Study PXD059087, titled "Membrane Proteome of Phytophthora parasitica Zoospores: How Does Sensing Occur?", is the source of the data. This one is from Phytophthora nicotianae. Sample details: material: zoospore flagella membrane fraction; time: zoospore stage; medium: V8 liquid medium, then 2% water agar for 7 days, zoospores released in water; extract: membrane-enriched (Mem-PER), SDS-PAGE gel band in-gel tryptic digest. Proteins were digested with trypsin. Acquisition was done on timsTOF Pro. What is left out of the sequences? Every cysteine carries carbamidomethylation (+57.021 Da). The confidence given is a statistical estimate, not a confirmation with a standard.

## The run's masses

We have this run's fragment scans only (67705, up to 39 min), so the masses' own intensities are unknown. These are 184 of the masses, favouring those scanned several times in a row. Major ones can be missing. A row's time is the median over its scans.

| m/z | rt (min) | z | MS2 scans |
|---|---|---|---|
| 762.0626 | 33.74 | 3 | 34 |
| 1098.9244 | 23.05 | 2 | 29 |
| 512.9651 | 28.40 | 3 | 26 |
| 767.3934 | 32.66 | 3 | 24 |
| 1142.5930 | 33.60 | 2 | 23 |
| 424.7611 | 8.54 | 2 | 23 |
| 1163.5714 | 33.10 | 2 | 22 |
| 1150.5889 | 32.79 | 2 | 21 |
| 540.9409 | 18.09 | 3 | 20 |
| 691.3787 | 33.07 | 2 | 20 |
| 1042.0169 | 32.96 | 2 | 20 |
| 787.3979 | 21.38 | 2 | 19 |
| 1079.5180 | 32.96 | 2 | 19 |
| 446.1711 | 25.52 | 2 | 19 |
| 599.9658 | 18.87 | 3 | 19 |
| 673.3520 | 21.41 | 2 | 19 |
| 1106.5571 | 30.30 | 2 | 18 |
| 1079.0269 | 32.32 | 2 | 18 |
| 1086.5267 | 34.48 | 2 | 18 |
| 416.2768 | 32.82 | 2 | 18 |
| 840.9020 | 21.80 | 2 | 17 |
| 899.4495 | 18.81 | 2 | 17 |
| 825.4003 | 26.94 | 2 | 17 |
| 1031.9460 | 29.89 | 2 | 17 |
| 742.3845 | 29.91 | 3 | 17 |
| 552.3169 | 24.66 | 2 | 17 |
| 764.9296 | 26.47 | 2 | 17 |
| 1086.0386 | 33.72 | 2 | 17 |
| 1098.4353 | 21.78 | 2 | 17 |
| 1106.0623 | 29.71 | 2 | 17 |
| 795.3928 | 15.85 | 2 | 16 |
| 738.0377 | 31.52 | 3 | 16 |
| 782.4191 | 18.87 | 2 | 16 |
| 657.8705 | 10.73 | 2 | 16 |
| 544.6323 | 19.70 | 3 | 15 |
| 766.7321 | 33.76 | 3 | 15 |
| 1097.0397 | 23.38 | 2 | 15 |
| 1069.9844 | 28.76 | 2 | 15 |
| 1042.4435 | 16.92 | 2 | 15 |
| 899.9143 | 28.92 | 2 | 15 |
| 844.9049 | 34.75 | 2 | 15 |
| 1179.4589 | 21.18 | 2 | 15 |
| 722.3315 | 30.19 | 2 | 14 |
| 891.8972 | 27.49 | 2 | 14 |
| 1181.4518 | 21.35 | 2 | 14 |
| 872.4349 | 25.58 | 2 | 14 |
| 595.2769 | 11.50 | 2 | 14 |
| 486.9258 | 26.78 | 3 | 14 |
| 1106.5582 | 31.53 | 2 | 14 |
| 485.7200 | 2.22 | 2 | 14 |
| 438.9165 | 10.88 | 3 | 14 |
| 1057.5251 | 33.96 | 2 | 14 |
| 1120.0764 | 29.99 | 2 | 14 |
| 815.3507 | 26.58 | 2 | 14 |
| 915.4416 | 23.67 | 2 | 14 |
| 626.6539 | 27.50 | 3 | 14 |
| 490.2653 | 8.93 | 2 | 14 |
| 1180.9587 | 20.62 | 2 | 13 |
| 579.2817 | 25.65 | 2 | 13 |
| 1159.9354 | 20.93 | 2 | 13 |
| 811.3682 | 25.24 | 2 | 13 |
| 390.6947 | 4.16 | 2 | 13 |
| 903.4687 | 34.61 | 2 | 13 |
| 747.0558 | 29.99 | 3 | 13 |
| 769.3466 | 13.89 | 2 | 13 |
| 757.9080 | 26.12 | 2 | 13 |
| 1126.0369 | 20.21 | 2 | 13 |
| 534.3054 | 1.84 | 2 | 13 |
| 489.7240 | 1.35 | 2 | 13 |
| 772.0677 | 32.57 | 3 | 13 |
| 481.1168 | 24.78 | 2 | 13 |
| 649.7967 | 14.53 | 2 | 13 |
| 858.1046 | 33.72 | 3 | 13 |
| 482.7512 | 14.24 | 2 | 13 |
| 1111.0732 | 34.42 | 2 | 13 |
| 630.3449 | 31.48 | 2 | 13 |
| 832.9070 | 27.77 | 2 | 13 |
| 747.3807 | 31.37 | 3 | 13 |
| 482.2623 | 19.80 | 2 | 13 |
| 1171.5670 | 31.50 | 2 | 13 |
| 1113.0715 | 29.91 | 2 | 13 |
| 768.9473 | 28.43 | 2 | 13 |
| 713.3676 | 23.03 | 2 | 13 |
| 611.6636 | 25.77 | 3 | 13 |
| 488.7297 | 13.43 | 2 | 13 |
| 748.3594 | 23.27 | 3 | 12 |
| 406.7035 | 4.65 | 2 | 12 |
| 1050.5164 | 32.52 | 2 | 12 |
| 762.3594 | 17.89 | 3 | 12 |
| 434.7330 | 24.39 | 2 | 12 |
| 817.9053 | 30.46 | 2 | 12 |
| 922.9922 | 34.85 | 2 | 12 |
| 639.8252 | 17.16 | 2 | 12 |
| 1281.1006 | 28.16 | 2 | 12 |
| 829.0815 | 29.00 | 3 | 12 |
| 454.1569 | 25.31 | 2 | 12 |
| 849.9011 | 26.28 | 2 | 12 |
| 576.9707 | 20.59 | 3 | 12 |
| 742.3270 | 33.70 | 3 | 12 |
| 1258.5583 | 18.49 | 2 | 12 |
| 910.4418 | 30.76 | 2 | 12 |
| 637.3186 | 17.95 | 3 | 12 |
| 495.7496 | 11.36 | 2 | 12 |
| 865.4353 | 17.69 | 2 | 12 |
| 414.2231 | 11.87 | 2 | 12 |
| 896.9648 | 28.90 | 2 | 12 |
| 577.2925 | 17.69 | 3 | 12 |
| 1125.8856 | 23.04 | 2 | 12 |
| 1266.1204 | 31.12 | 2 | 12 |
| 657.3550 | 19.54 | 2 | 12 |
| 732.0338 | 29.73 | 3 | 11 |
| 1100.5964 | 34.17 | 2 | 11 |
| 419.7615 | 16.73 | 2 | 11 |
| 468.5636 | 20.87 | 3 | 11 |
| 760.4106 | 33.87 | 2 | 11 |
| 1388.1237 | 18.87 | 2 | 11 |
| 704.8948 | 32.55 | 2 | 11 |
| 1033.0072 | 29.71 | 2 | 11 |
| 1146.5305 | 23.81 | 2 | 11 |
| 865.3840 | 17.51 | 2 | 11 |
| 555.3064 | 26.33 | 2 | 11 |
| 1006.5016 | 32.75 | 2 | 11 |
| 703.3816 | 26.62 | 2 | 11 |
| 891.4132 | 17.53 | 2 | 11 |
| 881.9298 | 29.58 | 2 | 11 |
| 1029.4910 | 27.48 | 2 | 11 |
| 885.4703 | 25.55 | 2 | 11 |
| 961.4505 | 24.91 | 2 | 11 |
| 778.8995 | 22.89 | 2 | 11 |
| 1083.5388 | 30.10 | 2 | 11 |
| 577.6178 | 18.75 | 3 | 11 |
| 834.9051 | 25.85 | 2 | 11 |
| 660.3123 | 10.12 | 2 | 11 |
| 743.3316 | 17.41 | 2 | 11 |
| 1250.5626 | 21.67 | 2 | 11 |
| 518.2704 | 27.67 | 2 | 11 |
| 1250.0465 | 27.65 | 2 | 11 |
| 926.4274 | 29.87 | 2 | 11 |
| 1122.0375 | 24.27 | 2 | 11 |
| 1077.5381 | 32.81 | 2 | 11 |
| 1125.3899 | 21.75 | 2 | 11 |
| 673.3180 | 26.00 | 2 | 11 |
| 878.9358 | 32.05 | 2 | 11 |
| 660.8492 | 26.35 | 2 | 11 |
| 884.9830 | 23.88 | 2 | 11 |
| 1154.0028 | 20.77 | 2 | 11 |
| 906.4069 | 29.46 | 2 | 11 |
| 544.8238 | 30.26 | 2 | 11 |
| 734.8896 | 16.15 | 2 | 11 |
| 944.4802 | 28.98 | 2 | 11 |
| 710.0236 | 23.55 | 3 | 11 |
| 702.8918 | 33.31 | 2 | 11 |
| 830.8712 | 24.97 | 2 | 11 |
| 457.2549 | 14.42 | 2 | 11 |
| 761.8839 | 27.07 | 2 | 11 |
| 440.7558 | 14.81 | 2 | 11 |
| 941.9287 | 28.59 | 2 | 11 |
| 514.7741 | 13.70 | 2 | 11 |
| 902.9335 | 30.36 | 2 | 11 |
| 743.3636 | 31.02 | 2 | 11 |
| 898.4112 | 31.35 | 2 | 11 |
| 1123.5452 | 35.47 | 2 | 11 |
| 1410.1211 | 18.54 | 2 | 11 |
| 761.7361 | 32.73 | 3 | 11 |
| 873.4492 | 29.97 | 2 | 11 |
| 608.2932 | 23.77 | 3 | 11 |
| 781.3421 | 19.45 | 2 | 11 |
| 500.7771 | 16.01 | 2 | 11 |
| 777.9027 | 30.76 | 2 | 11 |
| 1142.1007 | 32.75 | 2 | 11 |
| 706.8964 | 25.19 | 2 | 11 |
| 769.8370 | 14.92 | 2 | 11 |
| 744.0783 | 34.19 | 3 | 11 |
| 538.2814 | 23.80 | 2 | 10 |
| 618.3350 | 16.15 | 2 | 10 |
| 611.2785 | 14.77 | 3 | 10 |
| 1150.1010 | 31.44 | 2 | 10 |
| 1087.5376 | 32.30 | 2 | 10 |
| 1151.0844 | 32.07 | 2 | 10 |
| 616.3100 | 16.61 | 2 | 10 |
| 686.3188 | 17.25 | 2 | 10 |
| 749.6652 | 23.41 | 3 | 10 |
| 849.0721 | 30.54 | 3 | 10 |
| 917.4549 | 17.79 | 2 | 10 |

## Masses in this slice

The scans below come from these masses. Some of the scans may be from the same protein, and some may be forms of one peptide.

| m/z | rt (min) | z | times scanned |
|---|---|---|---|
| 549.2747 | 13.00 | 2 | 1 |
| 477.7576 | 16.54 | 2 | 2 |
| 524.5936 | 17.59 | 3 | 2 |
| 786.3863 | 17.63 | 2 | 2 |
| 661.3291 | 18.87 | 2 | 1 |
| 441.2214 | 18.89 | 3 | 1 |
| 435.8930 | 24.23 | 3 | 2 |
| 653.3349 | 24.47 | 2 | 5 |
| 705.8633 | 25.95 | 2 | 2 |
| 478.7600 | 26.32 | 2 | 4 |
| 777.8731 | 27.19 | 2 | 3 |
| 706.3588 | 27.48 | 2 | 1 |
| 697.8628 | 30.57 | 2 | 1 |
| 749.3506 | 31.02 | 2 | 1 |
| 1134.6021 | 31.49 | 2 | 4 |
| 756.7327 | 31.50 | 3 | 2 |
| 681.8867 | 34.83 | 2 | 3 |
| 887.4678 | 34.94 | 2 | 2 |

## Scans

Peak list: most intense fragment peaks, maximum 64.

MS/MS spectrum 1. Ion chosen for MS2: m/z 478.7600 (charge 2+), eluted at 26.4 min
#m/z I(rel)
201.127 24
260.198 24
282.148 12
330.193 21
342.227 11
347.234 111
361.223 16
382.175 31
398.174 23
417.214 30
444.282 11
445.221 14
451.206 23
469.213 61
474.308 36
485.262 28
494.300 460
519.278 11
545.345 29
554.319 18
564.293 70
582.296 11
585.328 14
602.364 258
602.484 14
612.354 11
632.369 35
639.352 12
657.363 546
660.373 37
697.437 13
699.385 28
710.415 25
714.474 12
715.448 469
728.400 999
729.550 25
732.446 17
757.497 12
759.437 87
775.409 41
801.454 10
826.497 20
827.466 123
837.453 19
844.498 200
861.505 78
Labelled peaks: 728.400 [y6] | 657.363 [y5] | 494.300 [y4] | 827.466 [y7] | 347.234 [y3] | 469.213 [internal AYFS] | 382.175 [internal AYF] | 260.198 [y2] | 201.127 [a2] | 398.174 [internal YFS] | 639.352 [y5-H2O] | 282.148 [b3-H2O]
Peptide candidates: {"EVAYFSLK": "very strong"}
Source protein: Beta-adaptin protein C (AM587_10008994, W2P8X7)

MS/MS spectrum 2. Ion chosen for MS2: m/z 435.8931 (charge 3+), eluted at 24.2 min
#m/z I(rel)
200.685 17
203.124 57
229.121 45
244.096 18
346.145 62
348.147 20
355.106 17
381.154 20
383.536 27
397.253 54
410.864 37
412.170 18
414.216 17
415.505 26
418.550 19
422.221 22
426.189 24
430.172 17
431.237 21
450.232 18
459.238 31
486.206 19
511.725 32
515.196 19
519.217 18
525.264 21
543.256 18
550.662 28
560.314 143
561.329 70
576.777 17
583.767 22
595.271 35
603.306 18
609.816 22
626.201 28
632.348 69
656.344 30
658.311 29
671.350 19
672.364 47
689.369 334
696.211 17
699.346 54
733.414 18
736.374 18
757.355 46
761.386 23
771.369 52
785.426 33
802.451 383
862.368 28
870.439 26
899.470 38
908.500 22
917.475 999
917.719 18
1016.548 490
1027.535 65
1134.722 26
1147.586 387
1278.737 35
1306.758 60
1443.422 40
Labelled peaks: 917.475 [y7] | 1016.548 [y8] | 1147.586 [y9] | 802.451 [y6] | 689.369 [y5] | 560.314 [y4] | 346.145 [internal MVD] | 397.253 [y3] | 229.121 [internal DL] | 899.470 [y7-H2O] | 785.426 [y6-NH3] | 459.238 [y7²⁺] | 609.816 [y10²⁺] | 671.350 [y5-H2O] | 486.206 [b5-H2O] | 450.232 [y7-H2O²⁺] | 543.256 [internal LEYH] | 414.216 [internal YHL] | 430.172 [internal EYH]
Peptide candidates: {"SAMVDLEYHLK": "very strong"}
Source protein: Uncharacterized protein (L914_11243, W2N3T8)

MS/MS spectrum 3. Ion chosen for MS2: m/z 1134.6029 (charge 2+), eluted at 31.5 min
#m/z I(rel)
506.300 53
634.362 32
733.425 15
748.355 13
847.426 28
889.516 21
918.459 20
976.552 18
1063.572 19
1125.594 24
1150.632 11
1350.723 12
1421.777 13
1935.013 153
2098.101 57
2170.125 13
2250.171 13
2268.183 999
Labelled peaks: 2268.183 [prec] | 1935.013 [y19] | 2098.101 [y20] | 506.300 [y4] | 634.362 [y5] | 847.426 [b8] | 1125.594 [prec-H2O²⁺] | 889.516 [y8] | 918.459 [b9] | 1063.572 [y10] | 976.552 [y9] | 733.425 [y6] | 748.355 [b7] | 1421.777 [y14] | 1350.723 [y13] | 1150.632 [y11]
Peptide candidates: {"VAYPDTTVASLSSSGVVQPVYK": "very strong"}
Source protein: Uncharacterized protein (L914_11243, W2N3T8)

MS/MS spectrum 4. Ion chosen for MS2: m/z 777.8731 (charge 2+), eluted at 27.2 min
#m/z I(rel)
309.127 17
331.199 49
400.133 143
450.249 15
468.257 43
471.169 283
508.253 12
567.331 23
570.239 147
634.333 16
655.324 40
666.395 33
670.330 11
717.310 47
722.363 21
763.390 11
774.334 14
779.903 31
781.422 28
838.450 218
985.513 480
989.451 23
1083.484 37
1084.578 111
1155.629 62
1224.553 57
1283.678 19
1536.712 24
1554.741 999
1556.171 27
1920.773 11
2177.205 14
Labelled peaks: 1554.741 [prec] | 985.513 [y9] | 471.169 [b4] | 838.450 [y8] | 570.239 [b5] | 400.133 [b3] | 1084.578 [y10] | 1155.629 [y11] | 1224.553 [b11] | 331.199 [y3] | 717.310 [b6] | 468.257 [y4] | 666.395 [y6] | 781.422 [y7] | 567.331 [y5] | 722.363 [y13²⁺] | 1283.678 [y12] | 450.249 [y4-H2O] | 774.334 [b7]
Peptide candidates: {"(-17.03)-QCQAVFGDVVHPSK": "very strong"}
Source protein: Uncharacterized protein (L914_11243, W2N3T8)

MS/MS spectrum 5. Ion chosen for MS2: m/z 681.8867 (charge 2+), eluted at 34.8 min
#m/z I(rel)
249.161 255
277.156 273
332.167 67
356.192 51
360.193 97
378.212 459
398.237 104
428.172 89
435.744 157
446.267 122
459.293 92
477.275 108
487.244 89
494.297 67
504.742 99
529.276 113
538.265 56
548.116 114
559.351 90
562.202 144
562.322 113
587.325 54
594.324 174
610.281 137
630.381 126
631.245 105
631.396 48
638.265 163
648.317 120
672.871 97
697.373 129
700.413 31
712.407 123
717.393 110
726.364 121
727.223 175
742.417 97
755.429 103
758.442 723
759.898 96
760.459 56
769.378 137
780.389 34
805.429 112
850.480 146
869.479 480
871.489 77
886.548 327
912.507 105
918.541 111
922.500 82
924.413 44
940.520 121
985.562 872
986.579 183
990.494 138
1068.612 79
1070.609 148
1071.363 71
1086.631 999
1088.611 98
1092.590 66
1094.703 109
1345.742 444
Labelled peaks: 1086.631 [y10] | 985.562 [y9] | 758.442 [y7] | 869.479 [y8-NH3] | 378.212 [b3] | 277.156 [b2] | 249.161 [a2] | 630.381 [y6] | 446.267 [y4] | 477.275 [b4] | 672.871 [prec-H2O²⁺] | 360.193 [b3-H2O] | 559.351 [y5] | 1068.612 [y10-H2O] | 587.325 [b5-H2O]
Peptide candidates: {"YLTVQQALADLK": "very strong"}
Source protein: Uncharacterized protein (L914_11243, W2N3T8)

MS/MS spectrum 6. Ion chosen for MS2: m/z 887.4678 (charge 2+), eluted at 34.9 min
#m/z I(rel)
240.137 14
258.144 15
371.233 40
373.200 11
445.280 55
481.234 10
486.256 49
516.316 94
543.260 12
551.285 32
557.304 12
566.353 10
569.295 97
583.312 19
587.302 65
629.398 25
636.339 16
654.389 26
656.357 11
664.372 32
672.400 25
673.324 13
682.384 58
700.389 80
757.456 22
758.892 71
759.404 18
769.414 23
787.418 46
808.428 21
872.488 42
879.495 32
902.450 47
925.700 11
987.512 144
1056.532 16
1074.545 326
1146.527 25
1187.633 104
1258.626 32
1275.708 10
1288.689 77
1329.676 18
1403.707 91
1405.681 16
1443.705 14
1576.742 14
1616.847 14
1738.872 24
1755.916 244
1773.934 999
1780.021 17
Labelled peaks: 1773.934 [prec] | 1074.545 [y10] | 987.512 [y9] | 1187.633 [y11] | 569.295 [b6-H2O] | 516.316 [y5] | 1403.707 [y13] | 700.389 [b7] | 1288.689 [y12] | 758.892 [y14²⁺] | 587.302 [b6] | 682.384 [b7-H2O] | 445.280 [y4] | 486.256 [b5] | 902.450 [b9] | 787.418 [b8] | 872.488 [y8] | 371.233 [b4] | 1258.626 [b12] | 629.398 [y6] | 769.414 [b8-H2O] | 757.456 [y7] | 808.428 [y15²⁺] | 1329.676 [b13] | 1056.532 [y10-H2O] | 636.339 [y12-NH3²⁺] | 258.144 [b3] | 240.137 [b3-H2O] | 1443.705 [b14]
Peptide candidates: {"ASVLDTLSDDQIANLAK": "very strong"}
Source protein: Uncharacterized protein (L914_11243, W2N3T8)

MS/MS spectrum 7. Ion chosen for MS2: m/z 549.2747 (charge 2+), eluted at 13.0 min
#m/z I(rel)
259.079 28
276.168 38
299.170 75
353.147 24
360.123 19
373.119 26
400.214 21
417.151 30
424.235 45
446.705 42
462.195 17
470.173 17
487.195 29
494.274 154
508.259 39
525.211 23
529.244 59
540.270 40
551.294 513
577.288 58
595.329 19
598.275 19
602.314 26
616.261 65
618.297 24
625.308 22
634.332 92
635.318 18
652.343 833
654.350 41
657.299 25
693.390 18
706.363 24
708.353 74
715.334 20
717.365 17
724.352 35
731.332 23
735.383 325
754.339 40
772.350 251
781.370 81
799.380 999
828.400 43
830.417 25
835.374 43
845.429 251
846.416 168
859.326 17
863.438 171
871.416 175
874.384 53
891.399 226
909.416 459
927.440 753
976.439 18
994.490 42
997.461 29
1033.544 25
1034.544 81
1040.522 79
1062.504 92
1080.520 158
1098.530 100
Labelled peaks: 799.380 [y7] | 652.343 [y6] | 927.440 [y8] | 551.294 [y5] | 735.383 [y7-CH4SO] | 863.438 [y8-CH4SO] | 494.274 [y4] | 634.332 [y6-H2O] | 781.370 [y7-H2O] | 1040.522 [y9] | 299.170 [b3] | 529.244 [b5-H2O] | 540.270 [prec-H2O²⁺] | 276.168 [y2] | 657.299 [b7-H2O] | 635.318 [y6-NH3]
Peptide candidates: {"GLQM(+15.99)TGAFTR": "very strong"}
Source protein: Beta-adaptin protein C (AM587_10008994, W2P8X7)

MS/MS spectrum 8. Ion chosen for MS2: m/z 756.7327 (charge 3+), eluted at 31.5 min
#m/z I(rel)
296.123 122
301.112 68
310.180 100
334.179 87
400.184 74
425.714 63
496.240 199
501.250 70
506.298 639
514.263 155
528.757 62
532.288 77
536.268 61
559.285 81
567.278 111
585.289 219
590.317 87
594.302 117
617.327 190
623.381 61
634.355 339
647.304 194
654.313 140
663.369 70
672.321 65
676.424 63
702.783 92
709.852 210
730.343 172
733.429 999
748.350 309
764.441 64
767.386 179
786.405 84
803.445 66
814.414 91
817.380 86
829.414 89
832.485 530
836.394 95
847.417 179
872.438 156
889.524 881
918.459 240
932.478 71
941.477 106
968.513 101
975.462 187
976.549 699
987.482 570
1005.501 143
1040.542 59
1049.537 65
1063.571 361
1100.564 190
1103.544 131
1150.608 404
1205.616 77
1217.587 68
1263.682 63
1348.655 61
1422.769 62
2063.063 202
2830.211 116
The same neutral mass as scan 3, at another charge and at about the same time. Recurring here: scan 3's b9, y4, y5, y6, y8, y9, y10 and y11.
Labelled peaks: 733.429 [y6] | 889.524 [y8] | 976.549 [y9] | 506.298 [y4] | 987.482 [b10-H2O] | 832.485 [y7] | 1150.608 [y11] | 1063.571 [y10] | 634.355 [y5] | 748.350 [b7] | 918.459 [b9] | 585.289 [internal PDTTVA] | 647.304 [b6] | 1100.564 [b11-H2O] | 617.327 [y5-NH3] | 847.417 [b8] | 730.343 [b7-H2O] | 1005.501 [b10] | 310.180 [y2] | 829.414 [b8-H2O] | 334.179 [b3] | 532.288 [y10²⁺] | 1205.616 [b12] | 1049.537 [y20²⁺] | 1263.682 [y12] | 1040.542 [y20-H2O²⁺]
Peptide candidates: {"VAYPDTTVASLSSSGVVQPVYK": "very strong"}
Source protein: Uncharacterized protein (L914_11243, W2N3T8)

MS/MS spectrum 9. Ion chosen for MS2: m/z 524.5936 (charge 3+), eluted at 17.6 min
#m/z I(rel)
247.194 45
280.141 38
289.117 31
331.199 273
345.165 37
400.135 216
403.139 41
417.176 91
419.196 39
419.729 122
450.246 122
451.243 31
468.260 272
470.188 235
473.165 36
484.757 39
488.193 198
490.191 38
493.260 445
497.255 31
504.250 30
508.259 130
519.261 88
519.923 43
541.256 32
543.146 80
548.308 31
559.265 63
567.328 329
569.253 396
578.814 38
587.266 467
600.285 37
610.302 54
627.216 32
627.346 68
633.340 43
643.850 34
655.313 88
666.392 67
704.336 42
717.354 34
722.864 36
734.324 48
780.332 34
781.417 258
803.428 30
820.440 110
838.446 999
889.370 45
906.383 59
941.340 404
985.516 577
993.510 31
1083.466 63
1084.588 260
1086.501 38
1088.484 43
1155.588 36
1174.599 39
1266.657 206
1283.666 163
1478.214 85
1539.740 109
Compared with scan 4, this peptide measures about 17.03 Da heavier. Shared peaks include scan 4's y4, y5, y6, y7, y8, y9, y10 and y12. Moved by the same mass: that scan's b4 to 488.193, b5 to 587.266, b6 to 734.324.
Labelled peaks: 838.446 [y8] | 985.516 [y9] | 587.266 [b5] | 493.260 [y9²⁺] | 569.253 [b5-H2O] | 567.328 [y5] | 331.199 [y3] | 468.260 [y4] | 1084.588 [y10] | 781.417 [y7] | 470.188 [b4-H2O] | 400.135 [b3-NH3] | 1266.657 [y12-NH3] | 488.193 [b4] | 1283.666 [y12] | 450.246 [y4-H2O] | 419.729 [y8²⁺] | 820.440 [y8-H2O] | 666.392 [y6] | 559.265 [a5] | 906.383 [b8] | 734.324 [b6] | 889.370 [b8-NH3] | 633.340 [y12-H2O²⁺] | 704.336 [b13-H2O²⁺] | 484.757 [y9-NH3²⁺] | 419.196 [internal VFGD] | 1086.501 [b10-H2O]
Peptide candidates: {"QCQAVFGDVVHPSK": "very strong"}
Source protein: Uncharacterized protein (L914_11243, W2N3T8)

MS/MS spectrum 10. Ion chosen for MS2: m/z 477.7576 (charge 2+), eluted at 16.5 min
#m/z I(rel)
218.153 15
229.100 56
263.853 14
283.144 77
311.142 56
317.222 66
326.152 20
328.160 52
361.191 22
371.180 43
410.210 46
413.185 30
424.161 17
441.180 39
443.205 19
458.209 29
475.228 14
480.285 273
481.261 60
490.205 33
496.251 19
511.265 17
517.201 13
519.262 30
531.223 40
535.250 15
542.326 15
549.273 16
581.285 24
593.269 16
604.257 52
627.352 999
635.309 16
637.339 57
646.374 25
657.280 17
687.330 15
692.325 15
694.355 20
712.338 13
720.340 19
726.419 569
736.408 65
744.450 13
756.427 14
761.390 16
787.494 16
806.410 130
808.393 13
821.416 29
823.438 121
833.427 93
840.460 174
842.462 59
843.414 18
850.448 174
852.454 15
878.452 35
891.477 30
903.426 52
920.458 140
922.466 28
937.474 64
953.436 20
Labelled peaks: 627.352 [y5] | 726.419 [y6] | 480.285 [y4] | 840.460 [y7] | 823.438 [y7-NH3] | 283.144 [internal FY-CO] | 317.222 [y3] | 311.142 [internal FY] | 328.160 [b3] | 410.210 [internal VFY] | 458.209 [b4-NH3] | 720.340 [b6-NH3] | 218.153 [y2] | 475.228 [b4] | 808.393 [b7]
Peptide candidates: {"NNVFYVAK": "very strong"}
Source protein: Beta-adaptin protein C (AM587_10008994, W2P8X7)

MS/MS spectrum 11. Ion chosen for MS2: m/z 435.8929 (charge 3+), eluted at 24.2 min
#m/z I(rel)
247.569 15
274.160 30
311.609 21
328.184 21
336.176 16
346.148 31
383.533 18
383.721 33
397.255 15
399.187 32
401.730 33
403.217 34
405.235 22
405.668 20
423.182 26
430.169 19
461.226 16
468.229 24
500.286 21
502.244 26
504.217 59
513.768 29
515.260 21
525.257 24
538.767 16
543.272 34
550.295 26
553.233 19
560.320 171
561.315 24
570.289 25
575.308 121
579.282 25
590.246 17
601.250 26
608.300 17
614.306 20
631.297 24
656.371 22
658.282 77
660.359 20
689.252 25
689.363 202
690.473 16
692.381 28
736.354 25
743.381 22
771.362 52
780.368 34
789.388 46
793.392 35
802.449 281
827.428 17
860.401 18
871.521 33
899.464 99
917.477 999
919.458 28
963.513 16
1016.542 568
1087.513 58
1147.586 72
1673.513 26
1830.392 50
Same precursor as scan 2 and at about the same time. The peaks in common include scan 2's y3, y4, y5, y6, y7, y8 and y9.
Labelled peaks: 917.477 [y7] | 1016.542 [y8] | 802.449 [y6] | 689.363 [y5] | 560.320 [y4] | 899.464 [y7-H2O] | 1147.586 [y9] | 504.217 [b5] | 401.730 [y6²⁺] | 336.176 [y5-H2O²⁺] | 397.255 [y3]
Peptide candidates: {"SAMVDLEYHLK": "very strong"}
Source protein: Uncharacterized protein (L914_11243, W2N3T8)

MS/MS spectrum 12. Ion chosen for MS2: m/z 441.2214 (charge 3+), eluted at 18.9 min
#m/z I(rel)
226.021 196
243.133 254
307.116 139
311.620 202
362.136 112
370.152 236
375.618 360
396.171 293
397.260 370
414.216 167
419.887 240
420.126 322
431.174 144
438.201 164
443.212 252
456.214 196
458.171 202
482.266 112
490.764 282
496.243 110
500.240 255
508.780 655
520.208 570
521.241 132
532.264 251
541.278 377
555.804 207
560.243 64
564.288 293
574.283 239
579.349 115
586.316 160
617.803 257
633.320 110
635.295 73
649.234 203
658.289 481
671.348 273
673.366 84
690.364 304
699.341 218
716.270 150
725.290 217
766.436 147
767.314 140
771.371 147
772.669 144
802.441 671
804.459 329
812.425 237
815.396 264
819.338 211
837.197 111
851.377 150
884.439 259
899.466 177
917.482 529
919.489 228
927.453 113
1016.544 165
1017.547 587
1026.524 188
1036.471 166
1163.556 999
Relative to scan 2, this peptide measures about 15.98 Da heavier. Recurring here: scan 2's y3, y6, y7 and y8. Moved by the same mass, divided by the ion's charge: that scan's y9 to 1163.556, y10²⁺ to 617.803.
Labelled peaks: 1163.556 [y9] | 802.441 [y6] | 508.780 [y8²⁺] | 520.208 [b5] | 917.482 [y7] | 397.260 [y3] | 671.348 [y5-H2O] | 617.803 [y10²⁺] | 419.887 [prec-CH4SO³⁺] | 899.466 [y7-H2O] | 414.216 [internal YHL] | 1016.544 [y8] | 362.136 [internal M(+15.99)VD]
Peptide candidates: {"SAM(+15.99)VDLEYHLK": "very strong"}
Source protein: Uncharacterized protein (L914_11243, W2N3T8)

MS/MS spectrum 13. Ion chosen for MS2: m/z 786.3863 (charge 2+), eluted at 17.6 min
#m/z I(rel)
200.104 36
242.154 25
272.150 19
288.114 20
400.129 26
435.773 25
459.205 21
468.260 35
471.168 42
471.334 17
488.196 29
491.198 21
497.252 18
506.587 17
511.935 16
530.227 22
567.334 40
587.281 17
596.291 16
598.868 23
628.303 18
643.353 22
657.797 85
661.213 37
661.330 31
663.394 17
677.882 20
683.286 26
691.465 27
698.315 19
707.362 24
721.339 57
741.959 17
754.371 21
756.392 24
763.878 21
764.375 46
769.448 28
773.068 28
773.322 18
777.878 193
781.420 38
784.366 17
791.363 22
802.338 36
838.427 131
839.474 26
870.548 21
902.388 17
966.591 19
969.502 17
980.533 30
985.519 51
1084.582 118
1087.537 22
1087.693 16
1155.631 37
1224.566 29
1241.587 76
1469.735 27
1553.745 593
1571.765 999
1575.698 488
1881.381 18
The same neutral mass as scan 9, at another charge and at about the same time. Shared peaks include scan 9's b4, y4, y5, y7, y8, y9 and y10.
Labelled peaks: 777.878 [prec-NH3²⁺] | 838.427 [y8] | 1084.582 [y10] | 1241.587 [b11] | 985.519 [y9] | 471.168 [b4-NH3] | 567.334 [y5] | 781.420 [y7] | 1155.631 [y11] | 468.260 [y4] | 1224.566 [b11-NH3] | 488.196 [b4] | 400.129 [b3-NH3] | 791.363 [b7] | 459.205 [internal CQAV]
Peptide candidates: {"QCQAVFGDVVHPSK": "very strong"}
Source protein: Uncharacterized protein (L914_11243, W2N3T8)

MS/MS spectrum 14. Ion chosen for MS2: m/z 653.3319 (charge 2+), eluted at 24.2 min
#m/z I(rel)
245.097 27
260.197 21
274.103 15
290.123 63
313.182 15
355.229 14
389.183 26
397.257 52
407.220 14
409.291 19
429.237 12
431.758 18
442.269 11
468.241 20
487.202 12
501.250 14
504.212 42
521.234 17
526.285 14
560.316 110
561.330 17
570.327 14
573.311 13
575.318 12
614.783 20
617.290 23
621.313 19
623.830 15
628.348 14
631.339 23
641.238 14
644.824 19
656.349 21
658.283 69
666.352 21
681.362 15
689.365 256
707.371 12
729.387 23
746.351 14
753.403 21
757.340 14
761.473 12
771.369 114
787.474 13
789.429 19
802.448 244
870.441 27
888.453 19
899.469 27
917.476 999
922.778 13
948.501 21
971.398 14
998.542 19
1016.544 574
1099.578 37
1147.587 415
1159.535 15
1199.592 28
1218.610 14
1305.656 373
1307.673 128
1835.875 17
The same neutral mass as scan 11, at another charge and at about the same time. Recurring here: that scan's b5, y3, y4, y5, y6, y7, y8 and y9.
Labelled peaks: 917.476 [y7] | 1016.544 [y8] | 1147.587 [y9] | 1305.656 [prec] | 689.365 [y5] | 802.448 [y6] | 560.316 [y4] | 397.257 [y3] | 504.212 [b5] | 899.469 [y7-H2O] | 389.183 [b4] | 617.290 [b6] | 260.197 [y2] | 644.824 [prec-NH3²⁺] | 998.542 [y8-H2O] | 1159.535 [b10] | 1218.610 [y10] | 746.351 [b7]
Peptide candidates: {"SAMVDLEYHLK": "very strong"}
Source protein: Uncharacterized protein (L914_11243, W2N3T8)

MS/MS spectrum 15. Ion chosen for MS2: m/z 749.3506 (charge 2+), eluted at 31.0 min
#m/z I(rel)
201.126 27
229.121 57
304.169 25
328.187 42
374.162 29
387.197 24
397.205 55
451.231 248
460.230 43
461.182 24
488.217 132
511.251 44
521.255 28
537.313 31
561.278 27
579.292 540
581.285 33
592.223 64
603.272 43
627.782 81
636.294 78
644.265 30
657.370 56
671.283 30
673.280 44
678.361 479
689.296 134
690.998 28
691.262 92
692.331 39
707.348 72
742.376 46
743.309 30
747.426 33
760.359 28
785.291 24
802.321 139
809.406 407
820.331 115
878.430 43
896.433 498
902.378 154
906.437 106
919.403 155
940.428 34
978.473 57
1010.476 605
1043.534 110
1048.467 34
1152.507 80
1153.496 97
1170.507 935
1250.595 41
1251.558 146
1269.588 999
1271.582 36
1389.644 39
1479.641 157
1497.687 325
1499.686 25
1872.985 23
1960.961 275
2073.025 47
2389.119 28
Labelled peaks: 1269.588 [y11] | 1170.507 [y10] | 1010.476 [y9] | 579.292 [y5] | 896.433 [y8] | 678.361 [y6] | 809.406 [y7] | 1497.687 [prec] | 451.231 [y3] | 919.403 [b8] | 902.378 [b8-NH3] | 1251.558 [y11-H2O] | 802.321 [b7-H2O] | 689.296 [b6] | 488.217 [b4] | 820.331 [b7] | 1153.496 [y10-NH3] | 1152.507 [y10-H2O] | 229.121 [b2] | 878.430 [y8-H2O] | 328.187 [b3] | 671.283 [b6-H2O] | 561.278 [y5-H2O] | 201.126 [a2] | 461.182 [internal VCNS]
Peptide candidates: {"DIVCNSMVGAFER": "very strong"}
Source protein: Uncharacterized protein (L914_11243, W2N3T8)

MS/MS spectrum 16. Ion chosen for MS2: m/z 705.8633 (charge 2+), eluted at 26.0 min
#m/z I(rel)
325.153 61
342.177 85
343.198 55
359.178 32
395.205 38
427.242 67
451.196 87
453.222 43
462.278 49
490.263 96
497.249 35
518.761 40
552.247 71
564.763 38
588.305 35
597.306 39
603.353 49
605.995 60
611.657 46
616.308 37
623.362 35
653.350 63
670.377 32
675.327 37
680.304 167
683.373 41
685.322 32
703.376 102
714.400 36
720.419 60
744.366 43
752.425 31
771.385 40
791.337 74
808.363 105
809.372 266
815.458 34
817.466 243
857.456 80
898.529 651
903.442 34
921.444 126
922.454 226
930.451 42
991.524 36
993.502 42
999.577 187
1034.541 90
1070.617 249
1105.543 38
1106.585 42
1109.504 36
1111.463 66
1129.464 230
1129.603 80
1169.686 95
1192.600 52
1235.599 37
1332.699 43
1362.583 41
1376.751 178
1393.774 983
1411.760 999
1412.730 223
Labelled peaks: 680.304 [y5] | 921.444 [y7] | 808.363 [y6] | 490.263 [b5] | 1034.541 [y8] | 451.196 [y3] | 791.337 [y6-NH3] | 552.247 [y4] | 1192.600 [y10] | 603.353 [b6] | 744.366 [y6-CH4SO] | 616.308 [y5-CH4SO] | 903.442 [y7-H2O] | 359.178 [b4-H2O]
Peptide candidates: {"AFSALLQQTM(+15.99)ER": "strong"}
Source protein: Beta-adaptin protein C (AM587_10008994, W2P8X7)
Likely co-fragmented peptide: QNVATPEEAILVK (2+), giving 342.177 [b3] | 898.529 [y8] | 999.577 [y9] | 1070.617 [y10] | 1169.686 [y11]

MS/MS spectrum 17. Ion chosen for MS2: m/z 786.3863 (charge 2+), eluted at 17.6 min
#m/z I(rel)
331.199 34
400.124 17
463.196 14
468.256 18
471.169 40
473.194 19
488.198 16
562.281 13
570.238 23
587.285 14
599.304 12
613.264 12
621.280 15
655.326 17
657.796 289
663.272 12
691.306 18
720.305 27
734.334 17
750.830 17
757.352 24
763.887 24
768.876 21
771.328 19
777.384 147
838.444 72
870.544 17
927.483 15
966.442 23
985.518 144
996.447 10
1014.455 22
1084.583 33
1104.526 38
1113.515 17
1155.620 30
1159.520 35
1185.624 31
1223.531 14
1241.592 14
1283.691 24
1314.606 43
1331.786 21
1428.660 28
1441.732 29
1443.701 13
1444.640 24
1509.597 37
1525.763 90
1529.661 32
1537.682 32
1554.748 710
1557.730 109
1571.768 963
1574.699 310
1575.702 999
The same precursor as scan 13 and at about the same time. The peaks in common include scan 13's b4, b11, y4, y8, y9, y10 and y11.
Labelled peaks: 1571.768 [prec] | 777.384 [prec-H2O²⁺] | 985.518 [y9] | 838.444 [y8] | 471.169 [b4-NH3] | 1104.526 [b10] | 331.199 [y3] | 1084.583 [y10] | 1155.620 [y11] | 1283.691 [y12] | 570.238 [b5-NH3] | 468.256 [y4] | 400.124 [b3-NH3] | 734.334 [b6] | 488.198 [b4] | 621.280 [b11²⁺] | 1241.592 [b11] | 1443.701 [y13]
Peptide candidates: {"QCQAVFGDVVHPSK": "strong"}
Source protein: Uncharacterized protein (L914_11243, W2N3T8)

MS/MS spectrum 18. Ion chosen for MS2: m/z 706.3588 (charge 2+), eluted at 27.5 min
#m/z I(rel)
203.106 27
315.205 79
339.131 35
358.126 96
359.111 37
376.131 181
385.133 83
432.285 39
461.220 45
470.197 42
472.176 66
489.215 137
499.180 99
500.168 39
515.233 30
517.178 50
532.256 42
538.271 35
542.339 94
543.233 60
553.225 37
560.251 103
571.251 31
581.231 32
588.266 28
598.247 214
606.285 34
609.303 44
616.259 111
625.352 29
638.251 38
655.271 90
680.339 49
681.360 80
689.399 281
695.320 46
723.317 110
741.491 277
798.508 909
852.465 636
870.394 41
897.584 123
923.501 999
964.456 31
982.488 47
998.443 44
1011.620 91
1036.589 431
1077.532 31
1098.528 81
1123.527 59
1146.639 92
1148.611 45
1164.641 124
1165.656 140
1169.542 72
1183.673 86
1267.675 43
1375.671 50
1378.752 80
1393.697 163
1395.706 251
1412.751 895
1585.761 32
Labelled peaks: 923.501 [y8] | 852.465 [y7] | 1036.589 [y9] | 689.399 [y6] | 376.131 [b3] | 489.215 [b4] | 1164.641 [y10] | 723.317 [b6] | 560.251 [b5] | 542.339 [y5] | 315.205 [y3] | 543.233 [b5-NH3] | 695.320 [a6] | 461.220 [a4] | 998.443 [b8] | 532.256 [a5] | 870.394 [b7] | 538.271 [internal YFQV]
Peptide candidates: {"CSQLAYFQVAPK": "very strong"}
Source protein: Uncharacterized protein (L914_11243, W2N3T8)

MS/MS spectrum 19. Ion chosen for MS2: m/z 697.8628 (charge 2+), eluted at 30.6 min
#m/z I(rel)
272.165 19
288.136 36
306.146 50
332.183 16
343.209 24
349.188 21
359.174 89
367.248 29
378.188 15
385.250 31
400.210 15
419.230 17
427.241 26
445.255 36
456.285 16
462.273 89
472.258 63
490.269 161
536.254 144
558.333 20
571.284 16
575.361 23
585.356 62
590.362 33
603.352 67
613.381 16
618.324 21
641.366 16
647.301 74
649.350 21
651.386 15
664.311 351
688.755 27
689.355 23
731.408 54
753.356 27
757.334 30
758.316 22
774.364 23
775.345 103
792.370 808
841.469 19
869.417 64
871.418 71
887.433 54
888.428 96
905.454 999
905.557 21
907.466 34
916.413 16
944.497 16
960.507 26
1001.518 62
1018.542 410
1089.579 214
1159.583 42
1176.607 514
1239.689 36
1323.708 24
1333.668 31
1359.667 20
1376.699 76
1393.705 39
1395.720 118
Relative to scan 16, this peptide measures about 16.00 Da lighter. Shared peaks include that scan's b5 and b6. Moved by the same mass: that scan's y4 to 536.254, y5 to 664.311, y6 to 792.370, y7 to 905.454, y8 to 1018.542.
Labelled peaks: 905.454 [y7] | 792.370 [y6] | 1176.607 [y10] | 1018.542 [y8] | 664.311 [y5] | 1089.579 [y9] | 490.269 [b5] | 536.254 [y4] | 775.345 [y6-NH3] | 888.428 [y7-NH3] | 359.174 [b4-H2O] | 462.273 [a5] | 603.352 [b6] | 472.258 [b5-H2O] | 1001.518 [y8-NH3] | 887.433 [y7-H2O] | 731.408 [b7] | 306.146 [b3] | 1159.583 [y10-NH3] | 288.136 [b3-H2O] | 960.507 [b9] | 774.364 [y6-H2O] | 575.361 [a6] | 689.355 [prec-NH3²⁺] | 841.469 [b8-H2O] | 419.230 [internal FSAL]
Peptide candidates: {"AFSALLQQTMER": "very strong"}
Source protein: Beta-adaptin protein C (AM587_10008994, W2P8X7)

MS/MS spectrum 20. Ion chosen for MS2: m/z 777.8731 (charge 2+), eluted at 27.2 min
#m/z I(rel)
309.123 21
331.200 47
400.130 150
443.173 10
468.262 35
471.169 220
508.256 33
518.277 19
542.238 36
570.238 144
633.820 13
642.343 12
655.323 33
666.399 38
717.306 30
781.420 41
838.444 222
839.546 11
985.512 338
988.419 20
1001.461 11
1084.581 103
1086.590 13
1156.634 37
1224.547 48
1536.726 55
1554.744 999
Same precursor as scan 4 and at about the same time. The peaks in common include that scan's b11, y3, y4, y6, y7, y8, y9 and y10.
Labelled peaks: 1554.744 [prec] | 985.512 [y9] | 838.444 [y8] | 471.169 [b4] | 400.130 [b3] | 570.238 [b5] | 1084.581 [y10] | 1224.547 [b11] | 331.200 [y3] | 781.420 [y7] | 666.399 [y6] | 542.238 [a5] | 468.262 [y4] | 717.306 [b6] | 988.419 [b9] | 633.820 [y12-NH3²⁺] | 642.343 [y12²⁺] | 443.173 [a4]
Peptide candidates: {"(-17.03)-QCQAVFGDVVHPSK": "very strong"}
Source protein: Uncharacterized protein (L914_11243, W2N3T8)

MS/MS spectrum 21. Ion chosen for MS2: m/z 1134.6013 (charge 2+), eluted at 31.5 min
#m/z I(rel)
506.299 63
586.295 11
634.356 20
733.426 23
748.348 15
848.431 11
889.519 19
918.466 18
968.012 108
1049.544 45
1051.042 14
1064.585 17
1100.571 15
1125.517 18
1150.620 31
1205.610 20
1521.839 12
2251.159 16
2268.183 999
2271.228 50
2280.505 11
Same precursor as scan 3 and at about the same time. Recurring here: that scan's b7, b9, y4, y5, y6, y8 and y11.
Labelled peaks: 2268.183 [prec] | 968.012 [y19²⁺] | 506.299 [y4] | 1049.544 [y20²⁺] | 1150.620 [y11] | 733.426 [y6] | 1205.610 [b12] | 634.356 [y5] | 889.519 [y8] | 918.466 [b9] | 1100.571 [b11-H2O] | 748.348 [b7]
Peptide candidates: {"VAYPDTTVASLSSSGVVQPVYK": "strong"}
Source protein: Uncharacterized protein (L914_11243, W2N3T8)

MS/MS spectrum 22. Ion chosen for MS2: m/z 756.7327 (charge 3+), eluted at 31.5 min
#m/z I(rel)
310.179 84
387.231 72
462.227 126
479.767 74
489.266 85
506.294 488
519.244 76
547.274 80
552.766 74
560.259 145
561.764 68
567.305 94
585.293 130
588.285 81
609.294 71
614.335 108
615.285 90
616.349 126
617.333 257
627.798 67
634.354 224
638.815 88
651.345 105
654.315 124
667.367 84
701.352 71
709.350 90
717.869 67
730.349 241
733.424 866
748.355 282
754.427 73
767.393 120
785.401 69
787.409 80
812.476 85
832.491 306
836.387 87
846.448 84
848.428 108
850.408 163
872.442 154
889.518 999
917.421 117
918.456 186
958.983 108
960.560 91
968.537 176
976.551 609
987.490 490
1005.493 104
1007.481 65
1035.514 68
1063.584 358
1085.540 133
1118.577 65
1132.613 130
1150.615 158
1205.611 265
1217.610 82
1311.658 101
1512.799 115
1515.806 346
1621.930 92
Same precursor as scan 8 and at about the same time. Recurring here: scan 8's y4, y5, y6, y7, y8, y9, y10 and y11.
Labelled peaks: 889.518 [y8] | 733.424 [y6] | 976.551 [y9] | 987.490 [b10-H2O] | 506.294 [y4] | 1063.584 [y10] | 832.491 [y7] | 748.355 [b7] | 1205.611 [b12] | 617.333 [y5-NH3] | 730.349 [b7-H2O] | 634.354 [y5] | 918.456 [b9] | 1150.615 [y11] | 1132.613 [y11-H2O] | 585.293 [internal PDTTVA] | 1005.493 [b10] | 310.179 [y2] | 1118.577 [b11]
Peptide candidates: {"VAYPDTTVASLSSSGVVQPVYK": "very strong"}
Source protein: Uncharacterized protein (L914_11243, W2N3T8)

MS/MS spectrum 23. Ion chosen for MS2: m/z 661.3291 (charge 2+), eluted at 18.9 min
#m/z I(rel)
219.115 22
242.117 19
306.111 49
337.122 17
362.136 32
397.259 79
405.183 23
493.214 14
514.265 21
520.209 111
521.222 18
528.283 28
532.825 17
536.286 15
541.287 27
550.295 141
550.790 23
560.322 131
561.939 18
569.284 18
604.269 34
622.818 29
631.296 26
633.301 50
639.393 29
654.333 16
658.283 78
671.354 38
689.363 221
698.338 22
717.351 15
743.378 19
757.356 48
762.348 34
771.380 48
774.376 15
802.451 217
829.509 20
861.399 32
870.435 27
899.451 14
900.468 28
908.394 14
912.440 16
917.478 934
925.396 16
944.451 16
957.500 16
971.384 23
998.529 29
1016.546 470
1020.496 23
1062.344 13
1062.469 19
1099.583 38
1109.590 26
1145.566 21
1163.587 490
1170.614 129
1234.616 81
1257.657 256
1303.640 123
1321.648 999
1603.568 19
Same neutral mass as scan 12, at another charge and at about the same time. The peaks in common include that scan's b5, y3, y6, y7 and y8.
Labelled peaks: 1321.648 [prec] | 917.478 [y7] | 1163.587 [y9] | 1016.546 [y8] | 689.363 [y5] | 802.451 [y6] | 560.322 [y4] | 520.209 [b5] | 1234.616 [y10] | 397.259 [y3] | 633.301 [b6] | 306.111 [b3] | 671.354 [y5-H2O] | 1099.583 [y9-CH4SO] | 762.348 [b7] | 861.399 [b8-CH4SO] | 998.529 [y8-H2O] | 900.468 [y7-NH3] | 405.183 [b4] | 698.338 [b7-CH4SO] | 1145.566 [y9-H2O] | 1062.469 [b9] | 242.117 [b3-CH4SO] | 925.396 [b8] | 899.451 [y7-H2O]
Peptide candidates: {"SAM(+15.99)VDLEYHLK": "very strong"}
Source protein: Uncharacterized protein (L914_11243, W2N3T8)

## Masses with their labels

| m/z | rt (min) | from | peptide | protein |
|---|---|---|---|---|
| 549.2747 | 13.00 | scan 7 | GLQM(+15.99)TGAFTR | Beta-adaptin protein C (W2P8X7) |
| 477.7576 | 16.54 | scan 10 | NNVFYVAK | Beta-adaptin protein C (W2P8X7) |
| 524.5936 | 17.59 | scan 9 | QCQAVFGDVVHPSK | Uncharacterized protein (W2N3T8) |
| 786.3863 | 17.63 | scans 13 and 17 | QCQAVFGDVVHPSK | Uncharacterized protein (W2N3T8) |
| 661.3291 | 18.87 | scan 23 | SAM(+15.99)VDLEYHLK | Uncharacterized protein (W2N3T8) |
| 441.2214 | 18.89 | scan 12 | SAM(+15.99)VDLEYHLK | Uncharacterized protein (W2N3T8) |
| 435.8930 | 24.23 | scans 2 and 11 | SAMVDLEYHLK | Uncharacterized protein (W2N3T8) |
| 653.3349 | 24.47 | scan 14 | SAMVDLEYHLK | Uncharacterized protein (W2N3T8) |
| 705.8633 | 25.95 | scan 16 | AFSALLQQTM(+15.99)ER | Beta-adaptin protein C (W2P8X7) |
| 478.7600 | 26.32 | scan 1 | EVAYFSLK | Beta-adaptin protein C (W2P8X7) |
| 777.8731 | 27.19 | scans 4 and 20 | (-17.03)-QCQAVFGDVVHPSK | Uncharacterized protein (W2N3T8) |
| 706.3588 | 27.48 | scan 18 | CSQLAYFQVAPK | Uncharacterized protein (W2N3T8) |
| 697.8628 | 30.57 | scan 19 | AFSALLQQTMER | Beta-adaptin protein C (W2P8X7) |
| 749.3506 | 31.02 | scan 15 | DIVCNSMVGAFER | Uncharacterized protein (W2N3T8) |
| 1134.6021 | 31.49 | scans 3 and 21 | VAYPDTTVASLSSSGVVQPVYK | Uncharacterized protein (W2N3T8) |
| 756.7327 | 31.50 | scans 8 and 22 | VAYPDTTVASLSSSGVVQPVYK | Uncharacterized protein (W2N3T8) |
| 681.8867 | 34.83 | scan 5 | YLTVQQALADLK | Uncharacterized protein (W2N3T8) |
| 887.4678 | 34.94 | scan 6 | ASVLDTLSDDQIANLAK | Uncharacterized protein (W2N3T8) |

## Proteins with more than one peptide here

- Scans 1, 7, 10, 16 and 19: 4 peptides of Beta-adaptin protein C (AM587_10008994, W2P8X7). These scans cover residues 697-706, 851-858, 865-872 and 901-912 of its 915 residues.
- Scans 2, 3, 4, 5, 6, 8, 9, 11, 12, 13, 14, 15, 17, 18, 20, 21, 22 and 23: 7 peptides of Uncharacterized protein (L914_11243, W2N3T8). These scans cover residues 137-148, 183-204, 275-287, 336-347, 353-377 and 409-425 of its 543 residues.